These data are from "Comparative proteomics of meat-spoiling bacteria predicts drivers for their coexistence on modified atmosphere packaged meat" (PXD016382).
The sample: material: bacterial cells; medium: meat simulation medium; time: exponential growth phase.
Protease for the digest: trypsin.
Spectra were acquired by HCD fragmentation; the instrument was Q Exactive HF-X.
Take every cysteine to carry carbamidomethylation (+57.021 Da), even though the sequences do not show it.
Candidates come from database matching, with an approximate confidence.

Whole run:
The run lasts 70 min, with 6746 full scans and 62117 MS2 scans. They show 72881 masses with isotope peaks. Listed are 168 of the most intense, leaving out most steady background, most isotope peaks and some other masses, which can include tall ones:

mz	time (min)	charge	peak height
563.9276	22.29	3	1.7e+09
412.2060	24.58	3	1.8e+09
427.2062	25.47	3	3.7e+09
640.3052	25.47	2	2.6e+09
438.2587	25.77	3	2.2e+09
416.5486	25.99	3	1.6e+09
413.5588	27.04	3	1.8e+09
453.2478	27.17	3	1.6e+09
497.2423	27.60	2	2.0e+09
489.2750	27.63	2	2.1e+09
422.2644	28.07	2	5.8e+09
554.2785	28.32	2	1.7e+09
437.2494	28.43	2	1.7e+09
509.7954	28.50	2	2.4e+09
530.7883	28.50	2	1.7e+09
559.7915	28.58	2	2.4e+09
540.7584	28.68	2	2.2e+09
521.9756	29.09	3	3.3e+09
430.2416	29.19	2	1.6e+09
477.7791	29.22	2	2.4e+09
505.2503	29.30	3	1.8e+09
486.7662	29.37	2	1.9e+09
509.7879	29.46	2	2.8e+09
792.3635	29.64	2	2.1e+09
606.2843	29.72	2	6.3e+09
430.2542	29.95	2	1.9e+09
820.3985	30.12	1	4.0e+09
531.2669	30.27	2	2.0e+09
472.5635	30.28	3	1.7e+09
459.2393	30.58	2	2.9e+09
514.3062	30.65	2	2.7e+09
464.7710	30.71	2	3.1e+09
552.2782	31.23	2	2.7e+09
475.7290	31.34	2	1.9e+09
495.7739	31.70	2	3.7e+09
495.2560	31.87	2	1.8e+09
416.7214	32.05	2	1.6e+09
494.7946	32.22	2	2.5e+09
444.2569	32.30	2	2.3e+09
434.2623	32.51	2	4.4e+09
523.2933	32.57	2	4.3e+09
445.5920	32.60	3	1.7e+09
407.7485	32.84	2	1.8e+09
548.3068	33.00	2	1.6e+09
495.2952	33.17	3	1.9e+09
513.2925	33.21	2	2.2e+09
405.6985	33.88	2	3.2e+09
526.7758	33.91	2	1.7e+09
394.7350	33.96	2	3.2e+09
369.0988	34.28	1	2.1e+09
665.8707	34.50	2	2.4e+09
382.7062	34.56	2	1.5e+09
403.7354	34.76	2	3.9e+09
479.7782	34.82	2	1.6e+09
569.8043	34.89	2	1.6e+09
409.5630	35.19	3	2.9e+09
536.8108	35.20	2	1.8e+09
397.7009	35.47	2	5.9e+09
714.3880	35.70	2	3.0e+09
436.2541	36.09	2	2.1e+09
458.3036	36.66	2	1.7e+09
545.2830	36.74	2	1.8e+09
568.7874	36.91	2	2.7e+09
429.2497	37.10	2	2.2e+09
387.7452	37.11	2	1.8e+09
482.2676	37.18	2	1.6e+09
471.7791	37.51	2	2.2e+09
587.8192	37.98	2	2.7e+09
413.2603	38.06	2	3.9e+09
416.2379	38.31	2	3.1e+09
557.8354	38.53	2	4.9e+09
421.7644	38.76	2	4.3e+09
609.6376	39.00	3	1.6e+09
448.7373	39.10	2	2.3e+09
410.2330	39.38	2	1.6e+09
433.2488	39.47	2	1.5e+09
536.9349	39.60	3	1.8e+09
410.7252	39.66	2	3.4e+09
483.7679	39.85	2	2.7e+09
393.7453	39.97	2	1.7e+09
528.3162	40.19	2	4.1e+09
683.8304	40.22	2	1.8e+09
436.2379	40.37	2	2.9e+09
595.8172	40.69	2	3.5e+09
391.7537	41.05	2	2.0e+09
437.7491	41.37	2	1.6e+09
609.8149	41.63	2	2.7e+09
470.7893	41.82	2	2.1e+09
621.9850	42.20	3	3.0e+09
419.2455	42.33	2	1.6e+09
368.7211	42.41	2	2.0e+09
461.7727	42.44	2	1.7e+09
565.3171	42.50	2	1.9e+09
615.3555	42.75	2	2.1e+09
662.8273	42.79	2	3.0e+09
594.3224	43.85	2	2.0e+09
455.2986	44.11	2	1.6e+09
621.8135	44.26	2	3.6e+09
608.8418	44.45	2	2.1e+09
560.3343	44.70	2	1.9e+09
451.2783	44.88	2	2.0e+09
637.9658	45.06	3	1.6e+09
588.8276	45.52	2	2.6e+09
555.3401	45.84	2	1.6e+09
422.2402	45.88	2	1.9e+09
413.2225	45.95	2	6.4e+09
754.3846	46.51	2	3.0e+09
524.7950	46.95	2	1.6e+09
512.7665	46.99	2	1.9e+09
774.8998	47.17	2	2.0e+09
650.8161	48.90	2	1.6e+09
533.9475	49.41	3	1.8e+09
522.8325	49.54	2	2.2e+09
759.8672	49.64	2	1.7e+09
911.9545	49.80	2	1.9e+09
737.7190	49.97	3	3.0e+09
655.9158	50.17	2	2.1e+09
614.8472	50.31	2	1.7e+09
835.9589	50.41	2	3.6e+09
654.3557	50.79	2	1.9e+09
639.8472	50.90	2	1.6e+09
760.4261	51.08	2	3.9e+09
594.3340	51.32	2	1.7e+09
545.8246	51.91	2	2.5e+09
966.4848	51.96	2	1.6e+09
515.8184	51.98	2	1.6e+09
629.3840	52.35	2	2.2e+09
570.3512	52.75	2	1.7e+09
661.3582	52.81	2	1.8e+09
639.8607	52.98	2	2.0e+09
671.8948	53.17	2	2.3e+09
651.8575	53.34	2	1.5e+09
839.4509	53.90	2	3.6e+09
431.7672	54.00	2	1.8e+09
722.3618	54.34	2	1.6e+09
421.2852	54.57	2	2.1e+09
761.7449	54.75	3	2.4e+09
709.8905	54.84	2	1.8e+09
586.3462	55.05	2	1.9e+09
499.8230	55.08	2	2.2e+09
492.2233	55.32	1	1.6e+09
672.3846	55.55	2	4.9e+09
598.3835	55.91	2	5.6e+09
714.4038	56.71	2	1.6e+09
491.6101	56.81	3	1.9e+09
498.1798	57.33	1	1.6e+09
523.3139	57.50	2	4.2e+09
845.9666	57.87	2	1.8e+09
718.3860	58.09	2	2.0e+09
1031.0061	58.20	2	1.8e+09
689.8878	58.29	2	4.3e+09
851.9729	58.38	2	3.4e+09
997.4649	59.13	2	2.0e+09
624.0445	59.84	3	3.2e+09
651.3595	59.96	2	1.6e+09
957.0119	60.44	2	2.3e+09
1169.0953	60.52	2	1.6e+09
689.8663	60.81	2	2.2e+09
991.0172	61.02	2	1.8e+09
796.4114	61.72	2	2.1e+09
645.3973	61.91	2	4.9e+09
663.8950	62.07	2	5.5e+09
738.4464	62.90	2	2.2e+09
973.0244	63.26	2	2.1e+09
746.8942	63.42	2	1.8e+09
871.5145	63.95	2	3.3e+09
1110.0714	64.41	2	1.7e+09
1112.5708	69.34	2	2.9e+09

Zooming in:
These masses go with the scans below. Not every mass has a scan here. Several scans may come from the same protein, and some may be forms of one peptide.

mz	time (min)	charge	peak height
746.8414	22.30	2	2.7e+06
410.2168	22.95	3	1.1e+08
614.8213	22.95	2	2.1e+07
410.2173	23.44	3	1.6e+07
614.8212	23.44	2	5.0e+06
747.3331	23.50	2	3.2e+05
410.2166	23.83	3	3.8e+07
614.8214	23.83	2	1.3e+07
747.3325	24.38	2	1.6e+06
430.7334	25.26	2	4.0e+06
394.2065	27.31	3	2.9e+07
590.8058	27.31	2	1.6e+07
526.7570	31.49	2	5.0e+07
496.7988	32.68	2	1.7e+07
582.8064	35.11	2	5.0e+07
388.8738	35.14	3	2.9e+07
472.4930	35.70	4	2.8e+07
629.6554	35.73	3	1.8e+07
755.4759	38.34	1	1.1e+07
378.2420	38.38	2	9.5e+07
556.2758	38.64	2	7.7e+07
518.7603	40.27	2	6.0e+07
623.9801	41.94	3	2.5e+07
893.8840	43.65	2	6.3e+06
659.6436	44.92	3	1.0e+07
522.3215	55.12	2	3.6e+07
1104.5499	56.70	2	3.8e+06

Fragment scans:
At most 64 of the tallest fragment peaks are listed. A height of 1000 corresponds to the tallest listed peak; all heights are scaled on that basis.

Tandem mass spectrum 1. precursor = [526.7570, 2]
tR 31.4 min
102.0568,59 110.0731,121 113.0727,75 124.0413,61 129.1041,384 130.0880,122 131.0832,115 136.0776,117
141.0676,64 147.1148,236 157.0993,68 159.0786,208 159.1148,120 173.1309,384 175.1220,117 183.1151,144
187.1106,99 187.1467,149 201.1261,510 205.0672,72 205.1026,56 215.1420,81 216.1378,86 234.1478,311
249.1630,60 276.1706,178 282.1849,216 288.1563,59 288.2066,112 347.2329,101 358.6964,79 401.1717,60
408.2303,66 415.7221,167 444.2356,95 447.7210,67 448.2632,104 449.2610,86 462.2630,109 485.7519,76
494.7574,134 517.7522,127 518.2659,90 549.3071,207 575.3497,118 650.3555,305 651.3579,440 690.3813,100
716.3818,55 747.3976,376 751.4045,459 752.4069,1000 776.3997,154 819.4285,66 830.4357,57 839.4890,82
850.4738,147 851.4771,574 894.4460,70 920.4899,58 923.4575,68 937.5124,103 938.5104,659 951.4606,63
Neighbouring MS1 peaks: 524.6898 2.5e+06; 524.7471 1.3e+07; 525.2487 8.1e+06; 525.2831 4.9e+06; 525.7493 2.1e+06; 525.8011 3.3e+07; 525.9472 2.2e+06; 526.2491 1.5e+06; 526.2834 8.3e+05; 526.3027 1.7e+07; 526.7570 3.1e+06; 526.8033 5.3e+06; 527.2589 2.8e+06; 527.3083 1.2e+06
Likeliest peptide: TGM[Oxidation]GDIDISK
Reliability: near certain, 99%
Marked peaks: y1 at 147.1148; y2 at 234.1478; y3 at 347.2329; y4 at 462.2630; y5 at 575.3497; y6 at 690.3813; y7 at 747.3976; y8++ at 447.7210; y9 at 951.4606; b2 at 159.0786; y1-H2O at 129.1041; y1-NH3 at 130.0880; y2-H2O at 216.1378; y8-CH4SO at 830.4357; y8-CH4SO++ at 415.7221; b2-H2O at 141.0676; a2 at 131.0832; precursor-CH4SO++ at 494.7574; precursor-H2O++ at 517.7522
Likely co-fragmented peptide: ISVTTTTATR (2+, m/z 525.80): y1 at 175.1220; b2 at 201.1261; y2 at 276.1706; y5 at 549.3071; y6 at 650.3555; y7 at 751.4045; y8 at 850.4738; y9 at 937.5124

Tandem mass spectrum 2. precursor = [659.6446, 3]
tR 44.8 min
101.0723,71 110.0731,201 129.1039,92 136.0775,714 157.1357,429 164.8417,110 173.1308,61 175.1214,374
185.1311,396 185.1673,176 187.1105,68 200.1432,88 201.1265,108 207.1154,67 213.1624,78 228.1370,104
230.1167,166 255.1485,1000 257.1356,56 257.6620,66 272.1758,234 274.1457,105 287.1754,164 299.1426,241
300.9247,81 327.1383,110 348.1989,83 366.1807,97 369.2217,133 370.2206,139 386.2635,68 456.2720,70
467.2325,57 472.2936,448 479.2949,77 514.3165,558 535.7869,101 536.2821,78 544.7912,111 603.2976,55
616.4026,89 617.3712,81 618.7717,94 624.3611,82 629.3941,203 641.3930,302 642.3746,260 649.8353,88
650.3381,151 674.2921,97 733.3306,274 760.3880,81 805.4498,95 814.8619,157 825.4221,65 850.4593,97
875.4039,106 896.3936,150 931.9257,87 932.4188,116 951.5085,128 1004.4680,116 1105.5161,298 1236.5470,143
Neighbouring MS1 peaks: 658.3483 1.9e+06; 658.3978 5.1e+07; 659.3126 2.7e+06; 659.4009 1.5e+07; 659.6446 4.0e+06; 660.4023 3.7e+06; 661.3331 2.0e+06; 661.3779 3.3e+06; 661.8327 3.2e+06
Likeliest peptide: IAYYTQMTEDMDPNKR picked at isotope +1
Reliability: near certain, 99%
Marked peaks: y1 at 175.1214; y4 at 514.3165; y4++ at 257.6620; y6 at 760.3880; y7 at 875.4039; y8 at 1004.4680; y9 at 1105.5161; y10 at 1236.5470; y10++ at 618.7717; y12++ at 733.3306; y13++ at 814.8619; y14++ at 896.3936; y15++ at 931.9257; b2 at 185.1311; b3 at 348.1989; y11-NH3++ at 674.2921; a2 at 157.1357; imm. Q at 101.0723; imm. Y at 136.0775

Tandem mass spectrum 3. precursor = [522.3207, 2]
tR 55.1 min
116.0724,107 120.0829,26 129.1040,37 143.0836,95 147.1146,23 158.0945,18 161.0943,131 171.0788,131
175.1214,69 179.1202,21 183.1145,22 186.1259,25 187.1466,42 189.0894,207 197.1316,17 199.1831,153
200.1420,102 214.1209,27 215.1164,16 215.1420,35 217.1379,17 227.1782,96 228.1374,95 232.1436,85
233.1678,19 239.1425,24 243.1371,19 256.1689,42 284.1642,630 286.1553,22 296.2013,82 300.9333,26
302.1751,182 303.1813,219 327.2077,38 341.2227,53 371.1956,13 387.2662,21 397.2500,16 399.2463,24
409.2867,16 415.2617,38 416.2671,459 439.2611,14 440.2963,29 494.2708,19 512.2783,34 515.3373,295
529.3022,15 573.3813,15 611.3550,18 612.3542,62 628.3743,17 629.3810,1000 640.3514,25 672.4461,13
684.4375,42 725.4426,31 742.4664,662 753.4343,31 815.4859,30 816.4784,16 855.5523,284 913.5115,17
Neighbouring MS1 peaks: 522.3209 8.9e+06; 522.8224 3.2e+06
Likeliest peptide: STLLNVLAGR
Reliability: near certain, 99%
Marked peaks: y1 at 175.1214; y2 at 232.1436; y3 at 303.1813; y4 at 416.2671; y5 at 515.3373; y6 at 629.3810; y7 at 742.4664; y8 at 855.5523; b2 at 189.0894; b3 at 302.1751; b4 at 415.2617; b5 at 529.3022; b6 at 628.3743; y1-NH3 at 158.0945; y2-NH3 at 215.1164; y3-NH3 at 286.1553; y6-NH3 at 612.3542; y7-NH3 at 725.4426; b2-H2O at 171.0788; b3-H2O at 284.1642; b4-H2O at 397.2500; b5-NH3 at 512.2783; a2 at 161.0943; a4 at 387.2662; int. NV-CO at 186.1259; int. TL-CO at 187.1466; int. TL-H2O at 197.1316; int. LL-CO at 199.1831; int. LN-CO at 200.1420; int. NV at 214.1209; int. TL at 215.1420; int. LL at 227.1782; int. LN at 228.1374; int. LNV at 327.2077; int. LLN at 341.2227

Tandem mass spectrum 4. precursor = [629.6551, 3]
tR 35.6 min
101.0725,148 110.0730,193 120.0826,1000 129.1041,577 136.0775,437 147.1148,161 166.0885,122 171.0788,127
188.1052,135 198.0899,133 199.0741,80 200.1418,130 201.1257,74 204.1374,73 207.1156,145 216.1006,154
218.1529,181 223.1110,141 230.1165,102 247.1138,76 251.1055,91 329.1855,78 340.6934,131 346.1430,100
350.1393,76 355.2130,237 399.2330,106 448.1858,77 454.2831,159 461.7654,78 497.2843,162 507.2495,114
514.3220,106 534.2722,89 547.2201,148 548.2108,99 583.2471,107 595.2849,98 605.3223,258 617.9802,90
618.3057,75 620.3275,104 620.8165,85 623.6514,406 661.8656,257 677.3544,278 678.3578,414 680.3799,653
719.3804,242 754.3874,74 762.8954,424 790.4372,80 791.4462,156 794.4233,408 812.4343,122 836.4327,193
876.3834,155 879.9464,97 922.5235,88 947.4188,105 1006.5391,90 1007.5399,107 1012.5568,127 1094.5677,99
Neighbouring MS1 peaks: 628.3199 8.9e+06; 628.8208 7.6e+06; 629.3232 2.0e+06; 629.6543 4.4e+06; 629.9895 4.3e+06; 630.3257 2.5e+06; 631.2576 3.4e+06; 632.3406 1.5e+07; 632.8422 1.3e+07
Likeliest peptide: QSFSDLTDAKNPEVHAK
Reliability: near certain, 99%
Marked peaks: y1 at 147.1148; y2 at 218.1529; y3 at 355.2130; y4 at 454.2831; y6 at 680.3799; y6++ at 340.6934; y7 at 794.4233; y8 at 922.5235; y8++ at 461.7654; y9++ at 497.2843; y11++ at 605.3223; y12++ at 661.8656; y13++ at 719.3804; y14++ at 762.8954; y15++ at 836.4327; y16++ at 879.9464; b2 at 216.1006; y1-H2O at 129.1041; y2-H2O at 200.1418; y2-NH3 at 201.1257; y14-NH3++ at 754.3874; b2-H2O at 198.0899; b2-NH3 at 199.0741; b3-NH3 at 346.1430; b5-H2O at 547.2201; b5-NH3 at 548.2108; b8-H2O at 876.3834; b9-H2O at 947.4188; b11-H2O++ at 595.2849; a1 at 101.0725; a2 at 188.1052; precursor-H2O+++ at 623.6514; int. FSD at 350.1393; int. PEVHA at 534.2722; imm. H at 110.0730; imm. F at 120.0826

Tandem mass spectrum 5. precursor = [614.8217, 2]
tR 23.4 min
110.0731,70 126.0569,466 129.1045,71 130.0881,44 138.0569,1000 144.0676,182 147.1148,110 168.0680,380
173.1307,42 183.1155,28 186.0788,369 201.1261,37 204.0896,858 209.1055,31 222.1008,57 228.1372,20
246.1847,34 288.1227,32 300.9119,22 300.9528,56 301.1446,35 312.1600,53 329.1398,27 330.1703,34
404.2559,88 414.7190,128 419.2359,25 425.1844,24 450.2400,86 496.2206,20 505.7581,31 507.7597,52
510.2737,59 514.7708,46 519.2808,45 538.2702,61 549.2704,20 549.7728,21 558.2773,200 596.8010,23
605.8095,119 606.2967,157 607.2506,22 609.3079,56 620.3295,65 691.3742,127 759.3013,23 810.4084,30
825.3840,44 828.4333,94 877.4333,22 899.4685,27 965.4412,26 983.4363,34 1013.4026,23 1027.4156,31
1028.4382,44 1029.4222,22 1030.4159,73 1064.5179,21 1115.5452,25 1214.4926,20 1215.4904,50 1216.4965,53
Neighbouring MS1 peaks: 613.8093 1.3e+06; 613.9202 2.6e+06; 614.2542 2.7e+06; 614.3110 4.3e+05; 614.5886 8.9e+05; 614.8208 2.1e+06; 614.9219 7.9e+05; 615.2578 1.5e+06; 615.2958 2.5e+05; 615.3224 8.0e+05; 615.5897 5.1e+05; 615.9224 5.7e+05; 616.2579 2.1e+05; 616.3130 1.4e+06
Likeliest peptide: ISEAHATN[Deamidated]GTVK
Reliability: near certain, 99%
Marked peaks: y1 at 147.1148; y2 at 246.1847; y4 at 404.2559; y5 at 519.2808; y6 at 620.3295; y7 at 691.3742; y8 at 828.4333; y8++ at 414.7190; y9 at 899.4685; y9++ at 450.2400; y11 at 1115.5452; y11++ at 558.2773; b2 at 201.1261; b3 at 330.1703; b5 at 538.2702; b6 at 609.3079; b8 at 825.3840; y1-H2O at 129.1045; y1-NH3 at 130.0881; y10-H2O++ at 505.7581; y11-H2O++ at 549.2704; b2-H2O at 183.1155; b3-H2O at 312.1600; b10-H2O at 965.4412; b11-H2O at 1064.5179; a2 at 173.1307; a5 at 510.2737; precursor-H2O++ at 605.8095; int. SEA at 288.1227; int. SEAH at 425.1844; imm. H at 110.0731; y11-H2O++ M+1 at 549.7728

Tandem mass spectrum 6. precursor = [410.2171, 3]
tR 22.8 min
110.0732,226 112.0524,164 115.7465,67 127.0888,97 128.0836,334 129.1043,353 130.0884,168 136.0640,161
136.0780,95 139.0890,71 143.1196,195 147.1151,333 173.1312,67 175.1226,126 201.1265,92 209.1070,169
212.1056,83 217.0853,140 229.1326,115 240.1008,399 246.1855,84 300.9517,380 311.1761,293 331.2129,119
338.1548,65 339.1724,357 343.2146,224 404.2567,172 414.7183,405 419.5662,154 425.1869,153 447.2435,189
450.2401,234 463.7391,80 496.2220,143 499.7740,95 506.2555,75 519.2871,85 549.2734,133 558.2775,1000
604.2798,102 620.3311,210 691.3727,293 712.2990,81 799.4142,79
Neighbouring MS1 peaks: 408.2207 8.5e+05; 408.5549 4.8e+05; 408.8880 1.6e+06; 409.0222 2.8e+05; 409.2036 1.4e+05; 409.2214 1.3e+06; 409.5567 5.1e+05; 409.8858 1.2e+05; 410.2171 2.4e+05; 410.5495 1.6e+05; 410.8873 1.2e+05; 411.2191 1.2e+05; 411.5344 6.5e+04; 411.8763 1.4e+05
Same neutral mass as scan 5, in a different charge state. Recurring here: that scan's y2, y4, y5, y6, y7, y8++, y9++ and y11++.
Likeliest peptide: ISEAHATN[Deamidated]GTVK
Reliability: near certain, 99%
Marked peaks: y1 at 147.1151; y2 at 246.1855; y4 at 404.2567; y5 at 519.2871; y6 at 620.3311; y7 at 691.3727; y8++ at 414.7183; y9++ at 450.2401; y11++ at 558.2775; b2 at 201.1265; y1-H2O at 129.1043; y1-NH3 at 130.0884; y11-H2O++ at 549.2734; a2 at 173.1312; int. AH at 209.1070; int. SE at 217.0853; int. SEAH at 425.1869; imm. H at 110.0732

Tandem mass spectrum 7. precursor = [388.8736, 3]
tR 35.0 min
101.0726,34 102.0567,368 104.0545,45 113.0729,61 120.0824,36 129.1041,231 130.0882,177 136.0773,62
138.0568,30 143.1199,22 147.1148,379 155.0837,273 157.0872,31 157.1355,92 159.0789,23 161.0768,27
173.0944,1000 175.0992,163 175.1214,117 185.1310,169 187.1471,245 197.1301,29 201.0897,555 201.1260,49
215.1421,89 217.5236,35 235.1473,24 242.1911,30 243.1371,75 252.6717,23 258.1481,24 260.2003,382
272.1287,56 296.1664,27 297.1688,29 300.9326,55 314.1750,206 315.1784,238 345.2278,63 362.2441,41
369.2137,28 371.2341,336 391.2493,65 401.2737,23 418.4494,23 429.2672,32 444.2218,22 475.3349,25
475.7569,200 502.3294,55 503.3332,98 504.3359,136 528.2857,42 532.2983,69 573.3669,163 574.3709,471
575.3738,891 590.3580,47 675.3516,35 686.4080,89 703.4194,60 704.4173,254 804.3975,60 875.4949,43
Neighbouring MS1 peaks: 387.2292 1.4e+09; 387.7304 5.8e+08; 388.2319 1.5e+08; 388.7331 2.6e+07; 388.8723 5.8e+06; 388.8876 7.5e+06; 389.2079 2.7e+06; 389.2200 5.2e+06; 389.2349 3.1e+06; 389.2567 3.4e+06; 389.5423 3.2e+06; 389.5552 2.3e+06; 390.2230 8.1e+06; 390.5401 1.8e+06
Likeliest peptide: TGMGDIDISKK
Reliability: very likely, 90%
Marked peaks: y1 at 147.1148; y3 at 362.2441; y4 at 475.3349; y5 at 590.3580; y8 at 875.4949; b2 at 159.0789; y1-H2O at 129.1041; y1-NH3 at 130.0882; imm. M at 104.0545

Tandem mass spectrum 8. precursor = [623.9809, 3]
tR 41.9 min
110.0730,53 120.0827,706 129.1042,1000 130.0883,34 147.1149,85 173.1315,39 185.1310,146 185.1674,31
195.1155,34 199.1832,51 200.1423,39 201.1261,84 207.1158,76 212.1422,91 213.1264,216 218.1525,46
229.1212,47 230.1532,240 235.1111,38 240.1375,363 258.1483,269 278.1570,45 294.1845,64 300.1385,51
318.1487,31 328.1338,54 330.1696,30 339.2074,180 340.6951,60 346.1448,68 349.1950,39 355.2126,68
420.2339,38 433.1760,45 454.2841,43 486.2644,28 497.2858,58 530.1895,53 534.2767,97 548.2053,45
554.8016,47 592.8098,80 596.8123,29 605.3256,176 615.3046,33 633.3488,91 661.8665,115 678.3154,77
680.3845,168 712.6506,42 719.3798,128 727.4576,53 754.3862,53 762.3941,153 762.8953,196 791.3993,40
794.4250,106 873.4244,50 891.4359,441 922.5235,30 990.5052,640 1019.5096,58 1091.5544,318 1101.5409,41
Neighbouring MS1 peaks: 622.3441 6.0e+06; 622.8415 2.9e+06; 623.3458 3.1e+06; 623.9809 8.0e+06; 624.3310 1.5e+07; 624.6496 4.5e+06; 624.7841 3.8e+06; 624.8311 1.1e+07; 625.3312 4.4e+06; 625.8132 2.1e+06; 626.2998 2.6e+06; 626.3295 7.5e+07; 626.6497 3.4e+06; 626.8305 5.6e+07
Compared with scan 4, the neutral mass is about 17.02 Da lighter. The peaks in common include scan 4's y6++, y7, y8, y9++, y11++, y12++, y13++ and y14++.
Likeliest peptide: [Gln->pyro-Glu]-QSFSDLTDAKNPEVHAK
Reliability: near certain, 99%
Marked peaks: y1 at 147.1149; y2 at 218.1525; y3 at 355.2126; y4 at 454.2841; y6 at 680.3845; y6++ at 340.6951; y7 at 794.4250; y8 at 922.5235; y9++ at 497.2858; y10++ at 554.8016; y11++ at 605.3256; y12++ at 661.8665; y13++ at 719.3798; y14++ at 762.8953; b3 at 346.1448; b4 at 433.1760; b5 at 548.2053; y1-H2O at 129.1042; y1-NH3 at 130.0883; y2-H2O at 200.1423; y2-NH3 at 201.1261; y10-NH3 at 1091.5544; y11-NH3++ at 596.8123; y14-NH3++ at 754.3862; b3-H2O at 328.1338; b5-H2O at 530.1895; a3 at 318.1487; int. DLT at 330.1696; int. PEVHA at 534.2767; imm. H at 110.0730; imm. F at 120.0827

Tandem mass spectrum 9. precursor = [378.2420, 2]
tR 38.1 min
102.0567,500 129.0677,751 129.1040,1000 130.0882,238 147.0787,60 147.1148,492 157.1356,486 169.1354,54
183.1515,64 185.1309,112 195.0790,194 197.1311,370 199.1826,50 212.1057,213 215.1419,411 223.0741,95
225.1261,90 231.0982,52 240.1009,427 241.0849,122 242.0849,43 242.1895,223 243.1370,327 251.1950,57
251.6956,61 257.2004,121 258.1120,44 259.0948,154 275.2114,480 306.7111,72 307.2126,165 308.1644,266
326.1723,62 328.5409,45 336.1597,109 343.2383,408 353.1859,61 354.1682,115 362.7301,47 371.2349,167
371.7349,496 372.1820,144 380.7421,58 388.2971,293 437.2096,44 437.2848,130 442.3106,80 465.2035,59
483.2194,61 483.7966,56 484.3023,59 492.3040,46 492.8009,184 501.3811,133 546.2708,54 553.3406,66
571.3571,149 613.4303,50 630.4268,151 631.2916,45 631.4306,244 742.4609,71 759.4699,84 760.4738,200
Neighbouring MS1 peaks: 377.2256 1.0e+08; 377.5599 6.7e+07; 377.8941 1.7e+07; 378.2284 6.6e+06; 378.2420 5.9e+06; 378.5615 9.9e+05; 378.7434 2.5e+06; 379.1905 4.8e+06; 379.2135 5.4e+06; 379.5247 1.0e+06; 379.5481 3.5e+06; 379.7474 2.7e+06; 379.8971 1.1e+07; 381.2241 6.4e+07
Likeliest peptide: ALEVPVK
Reliability: very likely, 90%
Marked peaks: y1 at 147.1148; y3 at 343.2383; y4 at 442.3106; b2 at 185.1309; y1-NH3 at 130.0882; y5-H2O at 553.3406; a2 at 157.1356

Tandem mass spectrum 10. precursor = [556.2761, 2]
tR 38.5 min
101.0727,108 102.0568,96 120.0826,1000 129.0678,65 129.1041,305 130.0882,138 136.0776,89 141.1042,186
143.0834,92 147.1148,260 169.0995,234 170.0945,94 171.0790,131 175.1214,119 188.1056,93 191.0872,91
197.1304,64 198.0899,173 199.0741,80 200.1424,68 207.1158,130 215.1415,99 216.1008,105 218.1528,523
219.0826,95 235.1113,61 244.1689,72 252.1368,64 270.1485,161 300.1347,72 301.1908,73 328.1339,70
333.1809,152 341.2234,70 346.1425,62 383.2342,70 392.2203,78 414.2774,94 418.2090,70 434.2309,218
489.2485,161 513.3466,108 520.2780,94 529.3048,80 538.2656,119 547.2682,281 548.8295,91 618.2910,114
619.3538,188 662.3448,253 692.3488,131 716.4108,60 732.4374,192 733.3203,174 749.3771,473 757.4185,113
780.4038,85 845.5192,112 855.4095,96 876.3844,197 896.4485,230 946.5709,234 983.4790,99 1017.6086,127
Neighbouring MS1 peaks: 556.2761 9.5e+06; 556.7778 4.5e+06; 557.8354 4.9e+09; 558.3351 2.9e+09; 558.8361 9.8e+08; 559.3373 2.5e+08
Relative to scan 4, this peptide measures about 775.41 Da lighter. Shared peaks include scan 4's b2, y1 and y2.
Likeliest peptide: QSFSDLTDAK
Reliability: near certain, 99%
Marked peaks: y1 at 147.1148; y2 at 218.1528; y3 at 333.1809; y4 at 434.2309; y6 at 662.3448; y7 at 749.3771; y8 at 896.4485; y9 at 983.4790; b2 at 216.1008; y1-H2O at 129.1041; y1-NH3 at 130.0882; y2-H2O at 200.1424; y5-H2O at 529.3048; b2-H2O at 198.0899; b2-NH3 at 199.0741; b3-NH3 at 346.1425; b8-H2O at 876.3844; a1 at 101.0727; a2 at 188.1056; precursor-H2O++ at 547.2682; int. LT-H2O at 197.1304; int. SF-CO at 207.1158; int. LT at 215.1415; int. SF at 235.1113; imm. F at 120.0826

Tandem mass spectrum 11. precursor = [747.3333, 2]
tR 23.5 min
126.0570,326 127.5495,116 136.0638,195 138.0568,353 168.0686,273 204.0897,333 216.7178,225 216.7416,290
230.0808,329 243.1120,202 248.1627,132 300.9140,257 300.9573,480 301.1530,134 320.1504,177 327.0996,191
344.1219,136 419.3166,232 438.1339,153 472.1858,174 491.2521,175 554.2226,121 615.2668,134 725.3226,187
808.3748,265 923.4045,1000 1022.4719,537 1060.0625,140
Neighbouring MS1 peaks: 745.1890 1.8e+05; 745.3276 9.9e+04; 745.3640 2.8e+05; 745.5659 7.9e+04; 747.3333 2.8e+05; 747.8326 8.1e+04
Likeliest peptide: NN[Deamidated]NQVDSTENETK
Reliability: toss-up, 50%
Competing matches: N[Deamidated]NNQVDSTENETK [toss-up, 45%]
Marked peaks (top candidate): y2 at 248.1627; y4 at 491.2521; y7 at 808.3748; y8 at 923.4045; y9 at 1022.4719; b2 at 230.0808; b3 at 344.1219; b4 at 472.1858; b3-NH3 at 327.0996; b5-NH3 at 554.2226; int. NQ at 243.1120

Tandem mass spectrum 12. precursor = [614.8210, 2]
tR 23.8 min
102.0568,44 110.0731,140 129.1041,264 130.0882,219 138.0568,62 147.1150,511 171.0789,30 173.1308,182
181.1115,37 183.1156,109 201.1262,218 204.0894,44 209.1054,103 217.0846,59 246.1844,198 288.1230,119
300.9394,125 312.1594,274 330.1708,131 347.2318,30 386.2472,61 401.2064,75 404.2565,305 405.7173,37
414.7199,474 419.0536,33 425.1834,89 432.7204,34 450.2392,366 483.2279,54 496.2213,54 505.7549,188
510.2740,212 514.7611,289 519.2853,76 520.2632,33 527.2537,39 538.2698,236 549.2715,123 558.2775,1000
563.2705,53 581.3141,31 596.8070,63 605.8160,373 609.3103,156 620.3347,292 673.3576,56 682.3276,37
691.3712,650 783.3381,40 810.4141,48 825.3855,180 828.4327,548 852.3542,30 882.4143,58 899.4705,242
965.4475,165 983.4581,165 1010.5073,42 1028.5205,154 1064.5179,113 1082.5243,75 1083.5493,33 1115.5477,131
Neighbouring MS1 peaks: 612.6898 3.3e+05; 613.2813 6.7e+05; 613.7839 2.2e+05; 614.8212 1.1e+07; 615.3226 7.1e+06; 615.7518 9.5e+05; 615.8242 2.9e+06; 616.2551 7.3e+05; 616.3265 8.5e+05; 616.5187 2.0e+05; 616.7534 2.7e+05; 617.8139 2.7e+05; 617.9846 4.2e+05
Same precursor as scan 5 and at about the same time. The peaks in common include that scan's y6, y7, y8, y8++, y9, y9++, y11 and y11++.
Likeliest peptide: ISEAHATN[Deamidated]GTVK
Reliability: near certain, 99%
Marked peaks: y1 at 147.1150; y2 at 246.1844; y3 at 347.2318; y4 at 404.2565; y5 at 519.2853; y6 at 620.3347; y7 at 691.3712; y8 at 828.4327; y8++ at 414.7199; y9 at 899.4705; y9++ at 450.2392; y10 at 1028.5205; y10++ at 514.7611; y11 at 1115.5477; y11++ at 558.2775; b2 at 201.1262; b3 at 330.1708; b4 at 401.2064; b5 at 538.2698; b6 at 609.3103; b8 at 825.3855; b9 at 882.4143; b10 at 983.4581; b11 at 1082.5243; y1-H2O at 129.1041; y1-NH3 at 130.0882; y4-H2O at 386.2472; y7-H2O at 673.3576; y8-H2O at 810.4141; y8-H2O++ at 405.7173; y10-H2O at 1010.5073; y10-H2O++ at 505.7549; y11-H2O++ at 549.2715; b2-H2O at 183.1156; b3-H2O at 312.1594; b5-H2O at 520.2632; b10-H2O at 965.4475; b10-H2O++ at 483.2279; b11-H2O at 1064.5179; a2 at 173.1308; a5 at 510.2740; a6 at 581.3141; precursor-H2O++ at 605.8160; int. AH-CO at 181.1115; int. AH at 209.1054; int. SE at 217.0846; int. SEA at 288.1230; int. SEAH at 425.1834; imm. E at 102.0568; imm. H at 110.0731

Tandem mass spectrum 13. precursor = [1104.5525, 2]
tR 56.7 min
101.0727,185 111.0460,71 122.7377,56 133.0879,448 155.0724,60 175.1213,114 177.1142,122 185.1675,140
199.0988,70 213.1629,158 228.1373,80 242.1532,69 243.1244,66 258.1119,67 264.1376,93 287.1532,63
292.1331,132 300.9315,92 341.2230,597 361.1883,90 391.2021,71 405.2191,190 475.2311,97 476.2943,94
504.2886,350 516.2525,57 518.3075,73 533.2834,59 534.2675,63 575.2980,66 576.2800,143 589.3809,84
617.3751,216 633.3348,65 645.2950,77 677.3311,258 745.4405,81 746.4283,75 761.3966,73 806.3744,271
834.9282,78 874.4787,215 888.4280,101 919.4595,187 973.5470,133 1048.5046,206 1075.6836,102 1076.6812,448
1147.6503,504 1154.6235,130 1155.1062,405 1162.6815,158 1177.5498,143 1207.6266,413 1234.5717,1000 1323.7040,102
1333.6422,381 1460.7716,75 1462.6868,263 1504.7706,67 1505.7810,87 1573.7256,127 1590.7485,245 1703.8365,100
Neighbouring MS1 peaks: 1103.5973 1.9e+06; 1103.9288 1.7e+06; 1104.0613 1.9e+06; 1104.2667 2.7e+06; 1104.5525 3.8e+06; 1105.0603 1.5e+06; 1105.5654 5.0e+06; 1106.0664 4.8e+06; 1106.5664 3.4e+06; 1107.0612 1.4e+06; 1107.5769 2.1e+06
Likeliest peptide: LVQYLQEVGEEIETTNGER picked at isotope +1
Reliability: very likely, 90%
Marked peaks: y1 at 175.1213; y3 at 361.1883; y4 at 475.2311; y5 at 576.2800; y6 at 677.3311; y7 at 806.3744; y8 at 919.4595; y9 at 1048.5046; y10 at 1177.5498; y11 at 1234.5717; y12 at 1333.6422; y13 at 1462.6868; y14 at 1590.7485; y15 at 1703.8365; b2 at 213.1629; b3 at 341.2230; b4 at 504.2886; b5 at 617.3751; b6 at 745.4405; b7 at 874.4787; b8 at 973.5470; y14-NH3 at 1573.7256; a2 at 185.1675; a4 at 476.2943; a5 at 589.3809; int. VQ at 228.1373; int. LQ at 242.1532; int. QE at 258.1119; int. QY-CO at 264.1376; int. QY at 292.1331; int. VQY at 391.2021; int. QYL at 405.2191; imm. Q at 101.0727

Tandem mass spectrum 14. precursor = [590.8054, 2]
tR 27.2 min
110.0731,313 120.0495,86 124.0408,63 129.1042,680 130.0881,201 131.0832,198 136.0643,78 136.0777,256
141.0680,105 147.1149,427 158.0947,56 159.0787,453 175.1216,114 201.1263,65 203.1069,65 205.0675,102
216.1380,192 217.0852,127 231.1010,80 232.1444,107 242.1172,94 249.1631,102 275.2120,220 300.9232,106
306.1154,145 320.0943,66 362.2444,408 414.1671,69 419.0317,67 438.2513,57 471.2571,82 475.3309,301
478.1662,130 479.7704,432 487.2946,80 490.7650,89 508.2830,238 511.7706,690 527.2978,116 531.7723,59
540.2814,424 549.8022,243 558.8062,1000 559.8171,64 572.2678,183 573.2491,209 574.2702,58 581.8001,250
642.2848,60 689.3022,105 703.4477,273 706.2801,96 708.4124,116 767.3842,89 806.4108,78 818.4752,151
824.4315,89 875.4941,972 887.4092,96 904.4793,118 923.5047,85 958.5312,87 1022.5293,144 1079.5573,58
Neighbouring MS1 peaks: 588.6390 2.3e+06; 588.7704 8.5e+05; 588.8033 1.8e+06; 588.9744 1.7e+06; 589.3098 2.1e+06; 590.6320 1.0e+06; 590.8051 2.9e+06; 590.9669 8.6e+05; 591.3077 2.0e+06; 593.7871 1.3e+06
Relative to scan 7, the neutral mass is about 16.00 Da heavier. The peaks in common include that scan's b2, y1, y3, y4 and y8.
Likeliest peptide: TGM[Oxidation]GDIDISKK
Reliability: near certain, 99%
Marked peaks: y1 at 147.1149; y2 at 275.2120; y3 at 362.2444; y4 at 475.3309; y6 at 703.4477; y7 at 818.4752; y8 at 875.4941; y8++ at 438.2513; y9 at 1022.5293; y9++ at 511.7706; y10 at 1079.5573; y10++ at 540.2814; b2 at 159.0787; b3 at 306.1154; b5 at 478.1662; b7 at 706.2801; y1-H2O at 129.1042; y1-NH3 at 130.0881; y9-CH4SO at 958.5312; y9-CH4SO++ at 479.7704; y10-CH4SO++ at 508.2830; y10-NH3++ at 531.7723; b2-H2O at 141.0680; b3-CH4SO at 242.1172; b5-CH4SO at 414.1671; b7-CH4SO at 642.2848; a2 at 131.0832; precursor-CH4SO++ at 558.8062; precursor-H2O++ at 581.8001; int. IS at 201.1263; int. GM[Oxidation] at 205.0675; int. SK at 216.1380; int. M[Oxidation]GD at 320.0943

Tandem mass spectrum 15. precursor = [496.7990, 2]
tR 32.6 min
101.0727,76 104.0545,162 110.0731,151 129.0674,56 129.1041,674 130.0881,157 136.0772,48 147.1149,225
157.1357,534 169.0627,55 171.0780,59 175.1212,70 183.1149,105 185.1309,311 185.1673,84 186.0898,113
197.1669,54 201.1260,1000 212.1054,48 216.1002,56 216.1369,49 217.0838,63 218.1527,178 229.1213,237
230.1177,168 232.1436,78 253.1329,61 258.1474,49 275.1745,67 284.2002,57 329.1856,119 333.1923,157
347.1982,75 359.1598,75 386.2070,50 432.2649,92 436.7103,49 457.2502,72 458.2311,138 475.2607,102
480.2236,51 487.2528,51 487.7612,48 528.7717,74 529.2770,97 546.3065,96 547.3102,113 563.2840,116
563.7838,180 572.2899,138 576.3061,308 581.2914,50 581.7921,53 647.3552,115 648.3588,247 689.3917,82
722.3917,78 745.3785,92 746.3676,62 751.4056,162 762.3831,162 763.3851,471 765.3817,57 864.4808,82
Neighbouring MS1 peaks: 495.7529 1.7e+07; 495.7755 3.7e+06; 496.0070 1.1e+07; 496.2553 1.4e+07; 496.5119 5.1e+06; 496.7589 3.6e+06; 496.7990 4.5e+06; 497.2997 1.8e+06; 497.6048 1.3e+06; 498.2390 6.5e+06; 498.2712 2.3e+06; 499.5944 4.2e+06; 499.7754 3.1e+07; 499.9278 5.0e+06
Likeliest peptide: KLTFVEQK
Reliability: likely, 70%
Competing matches: anything else [long shot, 30%]
Marked peaks: y1 at 147.1149; y2 at 275.1745; y6 at 751.4056; y7 at 864.4808; y1-NH3 at 130.0881; y2-NH3 at 258.1474; y3-H2O at 386.2070

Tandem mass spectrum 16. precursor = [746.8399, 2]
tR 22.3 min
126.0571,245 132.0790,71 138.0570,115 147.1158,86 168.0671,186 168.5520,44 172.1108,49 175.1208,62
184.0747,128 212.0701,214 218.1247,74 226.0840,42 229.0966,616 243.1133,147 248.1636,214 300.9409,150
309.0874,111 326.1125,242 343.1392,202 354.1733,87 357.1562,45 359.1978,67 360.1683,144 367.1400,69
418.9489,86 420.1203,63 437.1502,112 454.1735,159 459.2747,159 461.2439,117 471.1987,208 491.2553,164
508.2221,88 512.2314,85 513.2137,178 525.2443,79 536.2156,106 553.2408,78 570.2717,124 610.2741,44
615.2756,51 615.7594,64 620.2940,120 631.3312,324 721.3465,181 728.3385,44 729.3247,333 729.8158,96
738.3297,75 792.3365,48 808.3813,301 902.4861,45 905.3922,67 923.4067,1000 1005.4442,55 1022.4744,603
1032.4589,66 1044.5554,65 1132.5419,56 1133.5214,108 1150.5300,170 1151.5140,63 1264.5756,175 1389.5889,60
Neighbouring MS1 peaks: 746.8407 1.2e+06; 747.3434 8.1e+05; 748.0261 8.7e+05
Likeliest peptide: NNNQVDSTENETK
Reliability: near certain, 99%
Marked peaks: y1 at 147.1158; y2 at 248.1636; y4 at 491.2553; y5 at 620.2940; y6 at 721.3465; y7 at 808.3813; y8 at 923.4067; y9 at 1022.4744; y10 at 1150.5300; y11 at 1264.5756; b2 at 229.0966; b3 at 343.1392; b4 at 471.1987; b5 at 570.2717; y3-H2O at 359.1978; y8-H2O at 905.3922; y9-NH3 at 1005.4442; y10-H2O at 1132.5419; y10-NH3 at 1133.5214; b2-NH3 at 212.0701; b3-NH3 at 326.1125; b4-NH3 at 454.1735; b5-NH3 at 553.2408; precursor-NH3++ at 738.3297; int. NQ at 243.1133; int. NNQ at 357.1562

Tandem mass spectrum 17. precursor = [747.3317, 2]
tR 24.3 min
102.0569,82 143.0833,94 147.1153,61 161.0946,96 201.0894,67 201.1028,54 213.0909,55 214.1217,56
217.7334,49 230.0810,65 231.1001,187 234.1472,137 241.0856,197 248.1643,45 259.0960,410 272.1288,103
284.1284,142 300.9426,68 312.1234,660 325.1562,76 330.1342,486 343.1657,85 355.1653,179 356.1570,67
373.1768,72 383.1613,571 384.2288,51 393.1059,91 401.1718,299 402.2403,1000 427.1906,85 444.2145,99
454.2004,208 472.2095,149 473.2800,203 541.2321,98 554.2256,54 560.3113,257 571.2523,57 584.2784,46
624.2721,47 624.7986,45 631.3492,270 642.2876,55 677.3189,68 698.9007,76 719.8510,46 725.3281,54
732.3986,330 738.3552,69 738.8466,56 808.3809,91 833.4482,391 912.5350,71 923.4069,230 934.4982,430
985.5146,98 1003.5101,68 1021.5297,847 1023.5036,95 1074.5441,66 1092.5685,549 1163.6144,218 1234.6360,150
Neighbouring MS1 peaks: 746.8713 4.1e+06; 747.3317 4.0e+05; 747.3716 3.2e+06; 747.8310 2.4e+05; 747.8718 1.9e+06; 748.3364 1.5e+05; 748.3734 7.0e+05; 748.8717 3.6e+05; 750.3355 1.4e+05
Likeliest peptide: NN[Deamidated]NQVDSTENETK
Reliability: toss-up, 40%
Competing matches: N[Deamidated]NNQVDSTENETK [long shot, 5%]; anything else [toss-up, 55%]
Marked peaks (top candidate): y1 at 147.1153; y2 at 248.1643; y7 at 808.3809; y8 at 923.4069; b2 at 230.0810; b5 at 571.2523; b5-NH3 at 554.2256; imm. E at 102.0569

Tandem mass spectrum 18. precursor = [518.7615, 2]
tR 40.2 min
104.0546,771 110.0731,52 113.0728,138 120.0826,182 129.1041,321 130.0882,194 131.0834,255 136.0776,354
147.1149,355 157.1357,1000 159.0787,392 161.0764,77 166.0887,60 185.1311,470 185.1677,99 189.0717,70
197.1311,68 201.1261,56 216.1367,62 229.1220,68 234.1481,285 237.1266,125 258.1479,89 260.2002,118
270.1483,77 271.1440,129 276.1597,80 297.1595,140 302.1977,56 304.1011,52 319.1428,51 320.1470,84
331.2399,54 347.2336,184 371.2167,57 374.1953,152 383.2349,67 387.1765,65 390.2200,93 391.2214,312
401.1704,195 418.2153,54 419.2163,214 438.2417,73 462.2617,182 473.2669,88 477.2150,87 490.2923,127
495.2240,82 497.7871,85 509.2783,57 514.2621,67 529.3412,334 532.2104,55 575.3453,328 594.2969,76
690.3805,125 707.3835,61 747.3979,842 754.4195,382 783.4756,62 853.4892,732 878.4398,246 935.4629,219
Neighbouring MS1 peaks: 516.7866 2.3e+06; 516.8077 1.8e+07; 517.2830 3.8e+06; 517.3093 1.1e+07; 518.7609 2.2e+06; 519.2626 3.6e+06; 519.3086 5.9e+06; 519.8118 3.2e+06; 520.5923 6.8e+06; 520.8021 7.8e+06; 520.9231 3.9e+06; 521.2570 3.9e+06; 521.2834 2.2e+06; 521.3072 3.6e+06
Relative to scan 1, this peptide measures about 15.99 Da lighter. Shared peaks include that scan's b2, y1, y2, y3, y4, y5, y6 and y7. Shifted by that mass: that scan's y9 to 935.4629.
Likeliest peptide: TGMGDIDISK
Reliability: near certain, 99%
Marked peaks: y1 at 147.1149; y2 at 234.1481; y3 at 347.2336; y4 at 462.2617; y5 at 575.3453; y6 at 690.3805; y7 at 747.3979; y8 at 878.4398; y9 at 935.4629; b2 at 159.0787; y1-H2O at 129.1041; y1-NH3 at 130.0882; y2-H2O at 216.1367; a2 at 131.0834; int. MGD at 304.1011; int. GDID at 401.1704; imm. M at 104.0546

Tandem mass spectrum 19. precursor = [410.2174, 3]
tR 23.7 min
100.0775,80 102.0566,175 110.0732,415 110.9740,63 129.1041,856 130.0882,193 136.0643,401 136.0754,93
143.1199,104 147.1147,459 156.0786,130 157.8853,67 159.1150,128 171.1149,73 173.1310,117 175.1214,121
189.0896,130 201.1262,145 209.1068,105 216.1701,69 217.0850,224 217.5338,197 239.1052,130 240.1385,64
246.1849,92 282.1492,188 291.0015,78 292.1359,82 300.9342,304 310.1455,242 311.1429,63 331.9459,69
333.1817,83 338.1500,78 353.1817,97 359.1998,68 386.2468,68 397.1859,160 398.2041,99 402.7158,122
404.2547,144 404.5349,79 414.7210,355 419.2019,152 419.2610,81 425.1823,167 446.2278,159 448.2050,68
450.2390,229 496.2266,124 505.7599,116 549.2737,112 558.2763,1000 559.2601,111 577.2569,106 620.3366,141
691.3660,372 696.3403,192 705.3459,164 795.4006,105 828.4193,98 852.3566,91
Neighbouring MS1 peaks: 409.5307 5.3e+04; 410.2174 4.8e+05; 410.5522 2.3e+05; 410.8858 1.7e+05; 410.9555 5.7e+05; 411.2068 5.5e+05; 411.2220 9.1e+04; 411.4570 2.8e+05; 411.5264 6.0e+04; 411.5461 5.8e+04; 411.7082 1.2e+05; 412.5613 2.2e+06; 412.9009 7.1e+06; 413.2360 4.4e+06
The same precursor as scan 6. The peaks in common include that scan's y1, y2, y4, y6, y7, y8++, y9++ and y11++.
Likeliest peptide: ISEAHATN[Deamidated]GTVK
Reliability: near certain, 98%
Marked peaks: y1 at 147.1147; y2 at 246.1849; y4 at 404.2547; y6 at 620.3366; y7 at 691.3660; y8++ at 414.7210; y9++ at 450.2390; y11++ at 558.2763; b2 at 201.1262; y1-H2O at 129.1041; y1-NH3 at 130.0882; y4-H2O at 386.2468; y10-H2O++ at 505.7599; y11-H2O++ at 549.2737; a2 at 173.1310; precursor-NH3+++ at 404.5349; int. EAH at 338.1500; int. SEAH at 425.1823; imm. E at 102.0566; imm. H at 110.0732

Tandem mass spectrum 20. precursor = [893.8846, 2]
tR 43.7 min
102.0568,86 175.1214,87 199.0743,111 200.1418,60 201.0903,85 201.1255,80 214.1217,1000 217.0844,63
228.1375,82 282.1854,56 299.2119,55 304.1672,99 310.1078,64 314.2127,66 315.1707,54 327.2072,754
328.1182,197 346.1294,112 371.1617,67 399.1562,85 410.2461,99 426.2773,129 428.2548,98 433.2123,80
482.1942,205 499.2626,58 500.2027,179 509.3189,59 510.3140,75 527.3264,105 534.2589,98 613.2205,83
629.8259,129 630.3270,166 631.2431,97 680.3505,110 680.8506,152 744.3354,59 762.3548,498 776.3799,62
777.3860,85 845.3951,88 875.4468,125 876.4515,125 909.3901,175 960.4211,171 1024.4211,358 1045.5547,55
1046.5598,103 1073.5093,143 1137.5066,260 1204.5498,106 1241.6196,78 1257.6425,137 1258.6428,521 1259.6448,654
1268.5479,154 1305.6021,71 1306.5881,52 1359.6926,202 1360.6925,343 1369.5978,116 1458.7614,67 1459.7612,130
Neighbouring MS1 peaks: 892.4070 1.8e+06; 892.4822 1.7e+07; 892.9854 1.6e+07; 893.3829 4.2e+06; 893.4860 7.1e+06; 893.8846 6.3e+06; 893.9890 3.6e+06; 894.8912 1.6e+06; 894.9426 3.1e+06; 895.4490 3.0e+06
Likeliest peptide: no reliable match

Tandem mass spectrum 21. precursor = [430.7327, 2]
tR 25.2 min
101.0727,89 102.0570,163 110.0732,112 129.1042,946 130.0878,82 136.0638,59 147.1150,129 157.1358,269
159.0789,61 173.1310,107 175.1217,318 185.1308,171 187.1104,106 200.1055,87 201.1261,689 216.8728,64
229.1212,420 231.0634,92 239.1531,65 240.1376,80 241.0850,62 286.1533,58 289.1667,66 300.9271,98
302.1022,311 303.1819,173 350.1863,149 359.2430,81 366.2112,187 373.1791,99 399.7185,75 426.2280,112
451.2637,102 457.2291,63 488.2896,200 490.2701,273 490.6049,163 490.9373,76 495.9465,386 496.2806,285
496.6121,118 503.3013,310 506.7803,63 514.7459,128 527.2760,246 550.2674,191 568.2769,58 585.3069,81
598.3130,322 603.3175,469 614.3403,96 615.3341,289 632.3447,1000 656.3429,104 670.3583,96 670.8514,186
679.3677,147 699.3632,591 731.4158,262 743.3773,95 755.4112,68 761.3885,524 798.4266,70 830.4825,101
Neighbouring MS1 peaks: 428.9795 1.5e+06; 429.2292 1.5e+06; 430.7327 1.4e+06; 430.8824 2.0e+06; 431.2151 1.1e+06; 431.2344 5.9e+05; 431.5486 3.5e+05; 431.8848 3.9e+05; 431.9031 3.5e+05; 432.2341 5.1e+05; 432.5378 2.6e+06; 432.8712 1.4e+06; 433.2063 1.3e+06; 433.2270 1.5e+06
Likeliest peptide: VEESIQR
Reliability: very likely, 90%
Marked peaks: y1 at 175.1217; y2 at 303.1819; y4 at 503.3013; y5 at 632.3447; y6 at 761.3885; b2 at 229.1212; y2-NH3 at 286.1533; y5-H2O at 614.3403; y6-H2O at 743.3773; a2 at 201.1261; imm. Q at 101.0727; imm. E at 102.0570

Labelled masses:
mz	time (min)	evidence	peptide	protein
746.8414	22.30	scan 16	NNNQVDSTENETK	Multidrug ABC transporter ATP-binding protein (A0A7Z8CXA4)
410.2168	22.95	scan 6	ISEAHATN[Deamidated]GTVK	Alkaline shock response membrane anchor protein AmaP (A0A2R7ZWH2)
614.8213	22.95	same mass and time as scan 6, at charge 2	ISEAHATN[Deamidated]GTVK	Alkaline shock response membrane anchor protein AmaP (A0A2R7ZWH2)
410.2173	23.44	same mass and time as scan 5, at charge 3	ISEAHATN[Deamidated]GTVK	Alkaline shock response membrane anchor protein AmaP (A0A2R7ZWH2)
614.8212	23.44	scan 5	ISEAHATN[Deamidated]GTVK	Alkaline shock response membrane anchor protein AmaP (A0A2R7ZWH2)
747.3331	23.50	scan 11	NN[Deamidated]NQVDSTENETK (site uncertain)	Multidrug ABC transporter ATP-binding protein (A0A7Z8CXA4)
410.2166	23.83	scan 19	ISEAHATN[Deamidated]GTVK	Alkaline shock response membrane anchor protein AmaP (A0A2R7ZWH2)
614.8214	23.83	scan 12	ISEAHATN[Deamidated]GTVK	Alkaline shock response membrane anchor protein AmaP (A0A2R7ZWH2)
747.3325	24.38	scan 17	NN[Deamidated]NQVDSTENETK (only a guess)	Multidrug ABC transporter ATP-binding protein (A0A7Z8CXA4), if the peptide is right
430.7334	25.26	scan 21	VEESIQR	Alkaline shock response membrane anchor protein AmaP (A0A2R7ZWH2)
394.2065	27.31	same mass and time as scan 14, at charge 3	TGM[Oxidation]GDIDISKK	Alkaline shock response membrane anchor protein AmaP (A0A2R7ZWH2)
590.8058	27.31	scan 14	TGM[Oxidation]GDIDISKK	Alkaline shock response membrane anchor protein AmaP (A0A2R7ZWH2)
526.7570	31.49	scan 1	TGM[Oxidation]GDIDISK	Alkaline shock response membrane anchor protein AmaP (A0A2R7ZWH2)
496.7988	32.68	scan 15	KLTFVEQK (uncertain)	Multidrug ABC transporter ATP-binding protein (A0A7Z8CXA4), if the peptide is right
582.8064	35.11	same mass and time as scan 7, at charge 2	TGMGDIDISKK	Alkaline shock response membrane anchor protein AmaP (A0A2R7ZWH2)
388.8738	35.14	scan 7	TGMGDIDISKK	Alkaline shock response membrane anchor protein AmaP (A0A2R7ZWH2)
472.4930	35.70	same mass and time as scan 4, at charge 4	QSFSDLTDAKNPEVHAK	Alkaline shock response membrane anchor protein AmaP (A0A2R7ZWH2)
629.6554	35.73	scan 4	QSFSDLTDAKNPEVHAK	Alkaline shock response membrane anchor protein AmaP (A0A2R7ZWH2)
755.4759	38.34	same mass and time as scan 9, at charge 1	ALEVPVK	Alkaline shock response membrane anchor protein AmaP (A0A2R7ZWH2)
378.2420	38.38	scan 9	ALEVPVK	Alkaline shock response membrane anchor protein AmaP (A0A2R7ZWH2)
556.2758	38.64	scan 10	QSFSDLTDAK	Alkaline shock response membrane anchor protein AmaP (A0A2R7ZWH2)
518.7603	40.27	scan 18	TGMGDIDISK	Alkaline shock response membrane anchor protein AmaP (A0A2R7ZWH2)
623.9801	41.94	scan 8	[Gln->pyro-Glu]-QSFSDLTDAKNPEVHAK	Alkaline shock response membrane anchor protein AmaP (A0A2R7ZWH2)
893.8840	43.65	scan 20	unknown	-
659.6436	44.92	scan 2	IAYYTQMTEDMDPNKR picked at isotope +1	Multidrug ABC transporter ATP-binding protein (A0A7Z8CXA4)
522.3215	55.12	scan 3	STLLNVLAGR	Multidrug ABC transporter ATP-binding protein (A0A7Z8CXA4)
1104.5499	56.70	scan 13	LVQYLQEVGEEIETTNGER picked at isotope +1	Multidrug ABC transporter ATP-binding protein (A0A7Z8CXA4)

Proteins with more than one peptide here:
- Scans 1, 4, 5, 6, 7, 8, 9, 10, 12, 14, 18, 19 and 21: 7 peptides of Alkaline shock response membrane anchor protein AmaP (CKN69_00110, A0A2R7ZWH2). These scans cover residues 83-93, 101-117, 150-163 and 169-180 of its 188 residues.
- Scans 2, 3, 11, 13 and 16: 4 peptides of Multidrug ABC transporter ATP-binding protein (CKN69_10305, A0A7Z8CXA4). These scans cover residues 359-368, 384-418 and 544-556 of its 628 residues. Scans 15 and 17 may belong here too.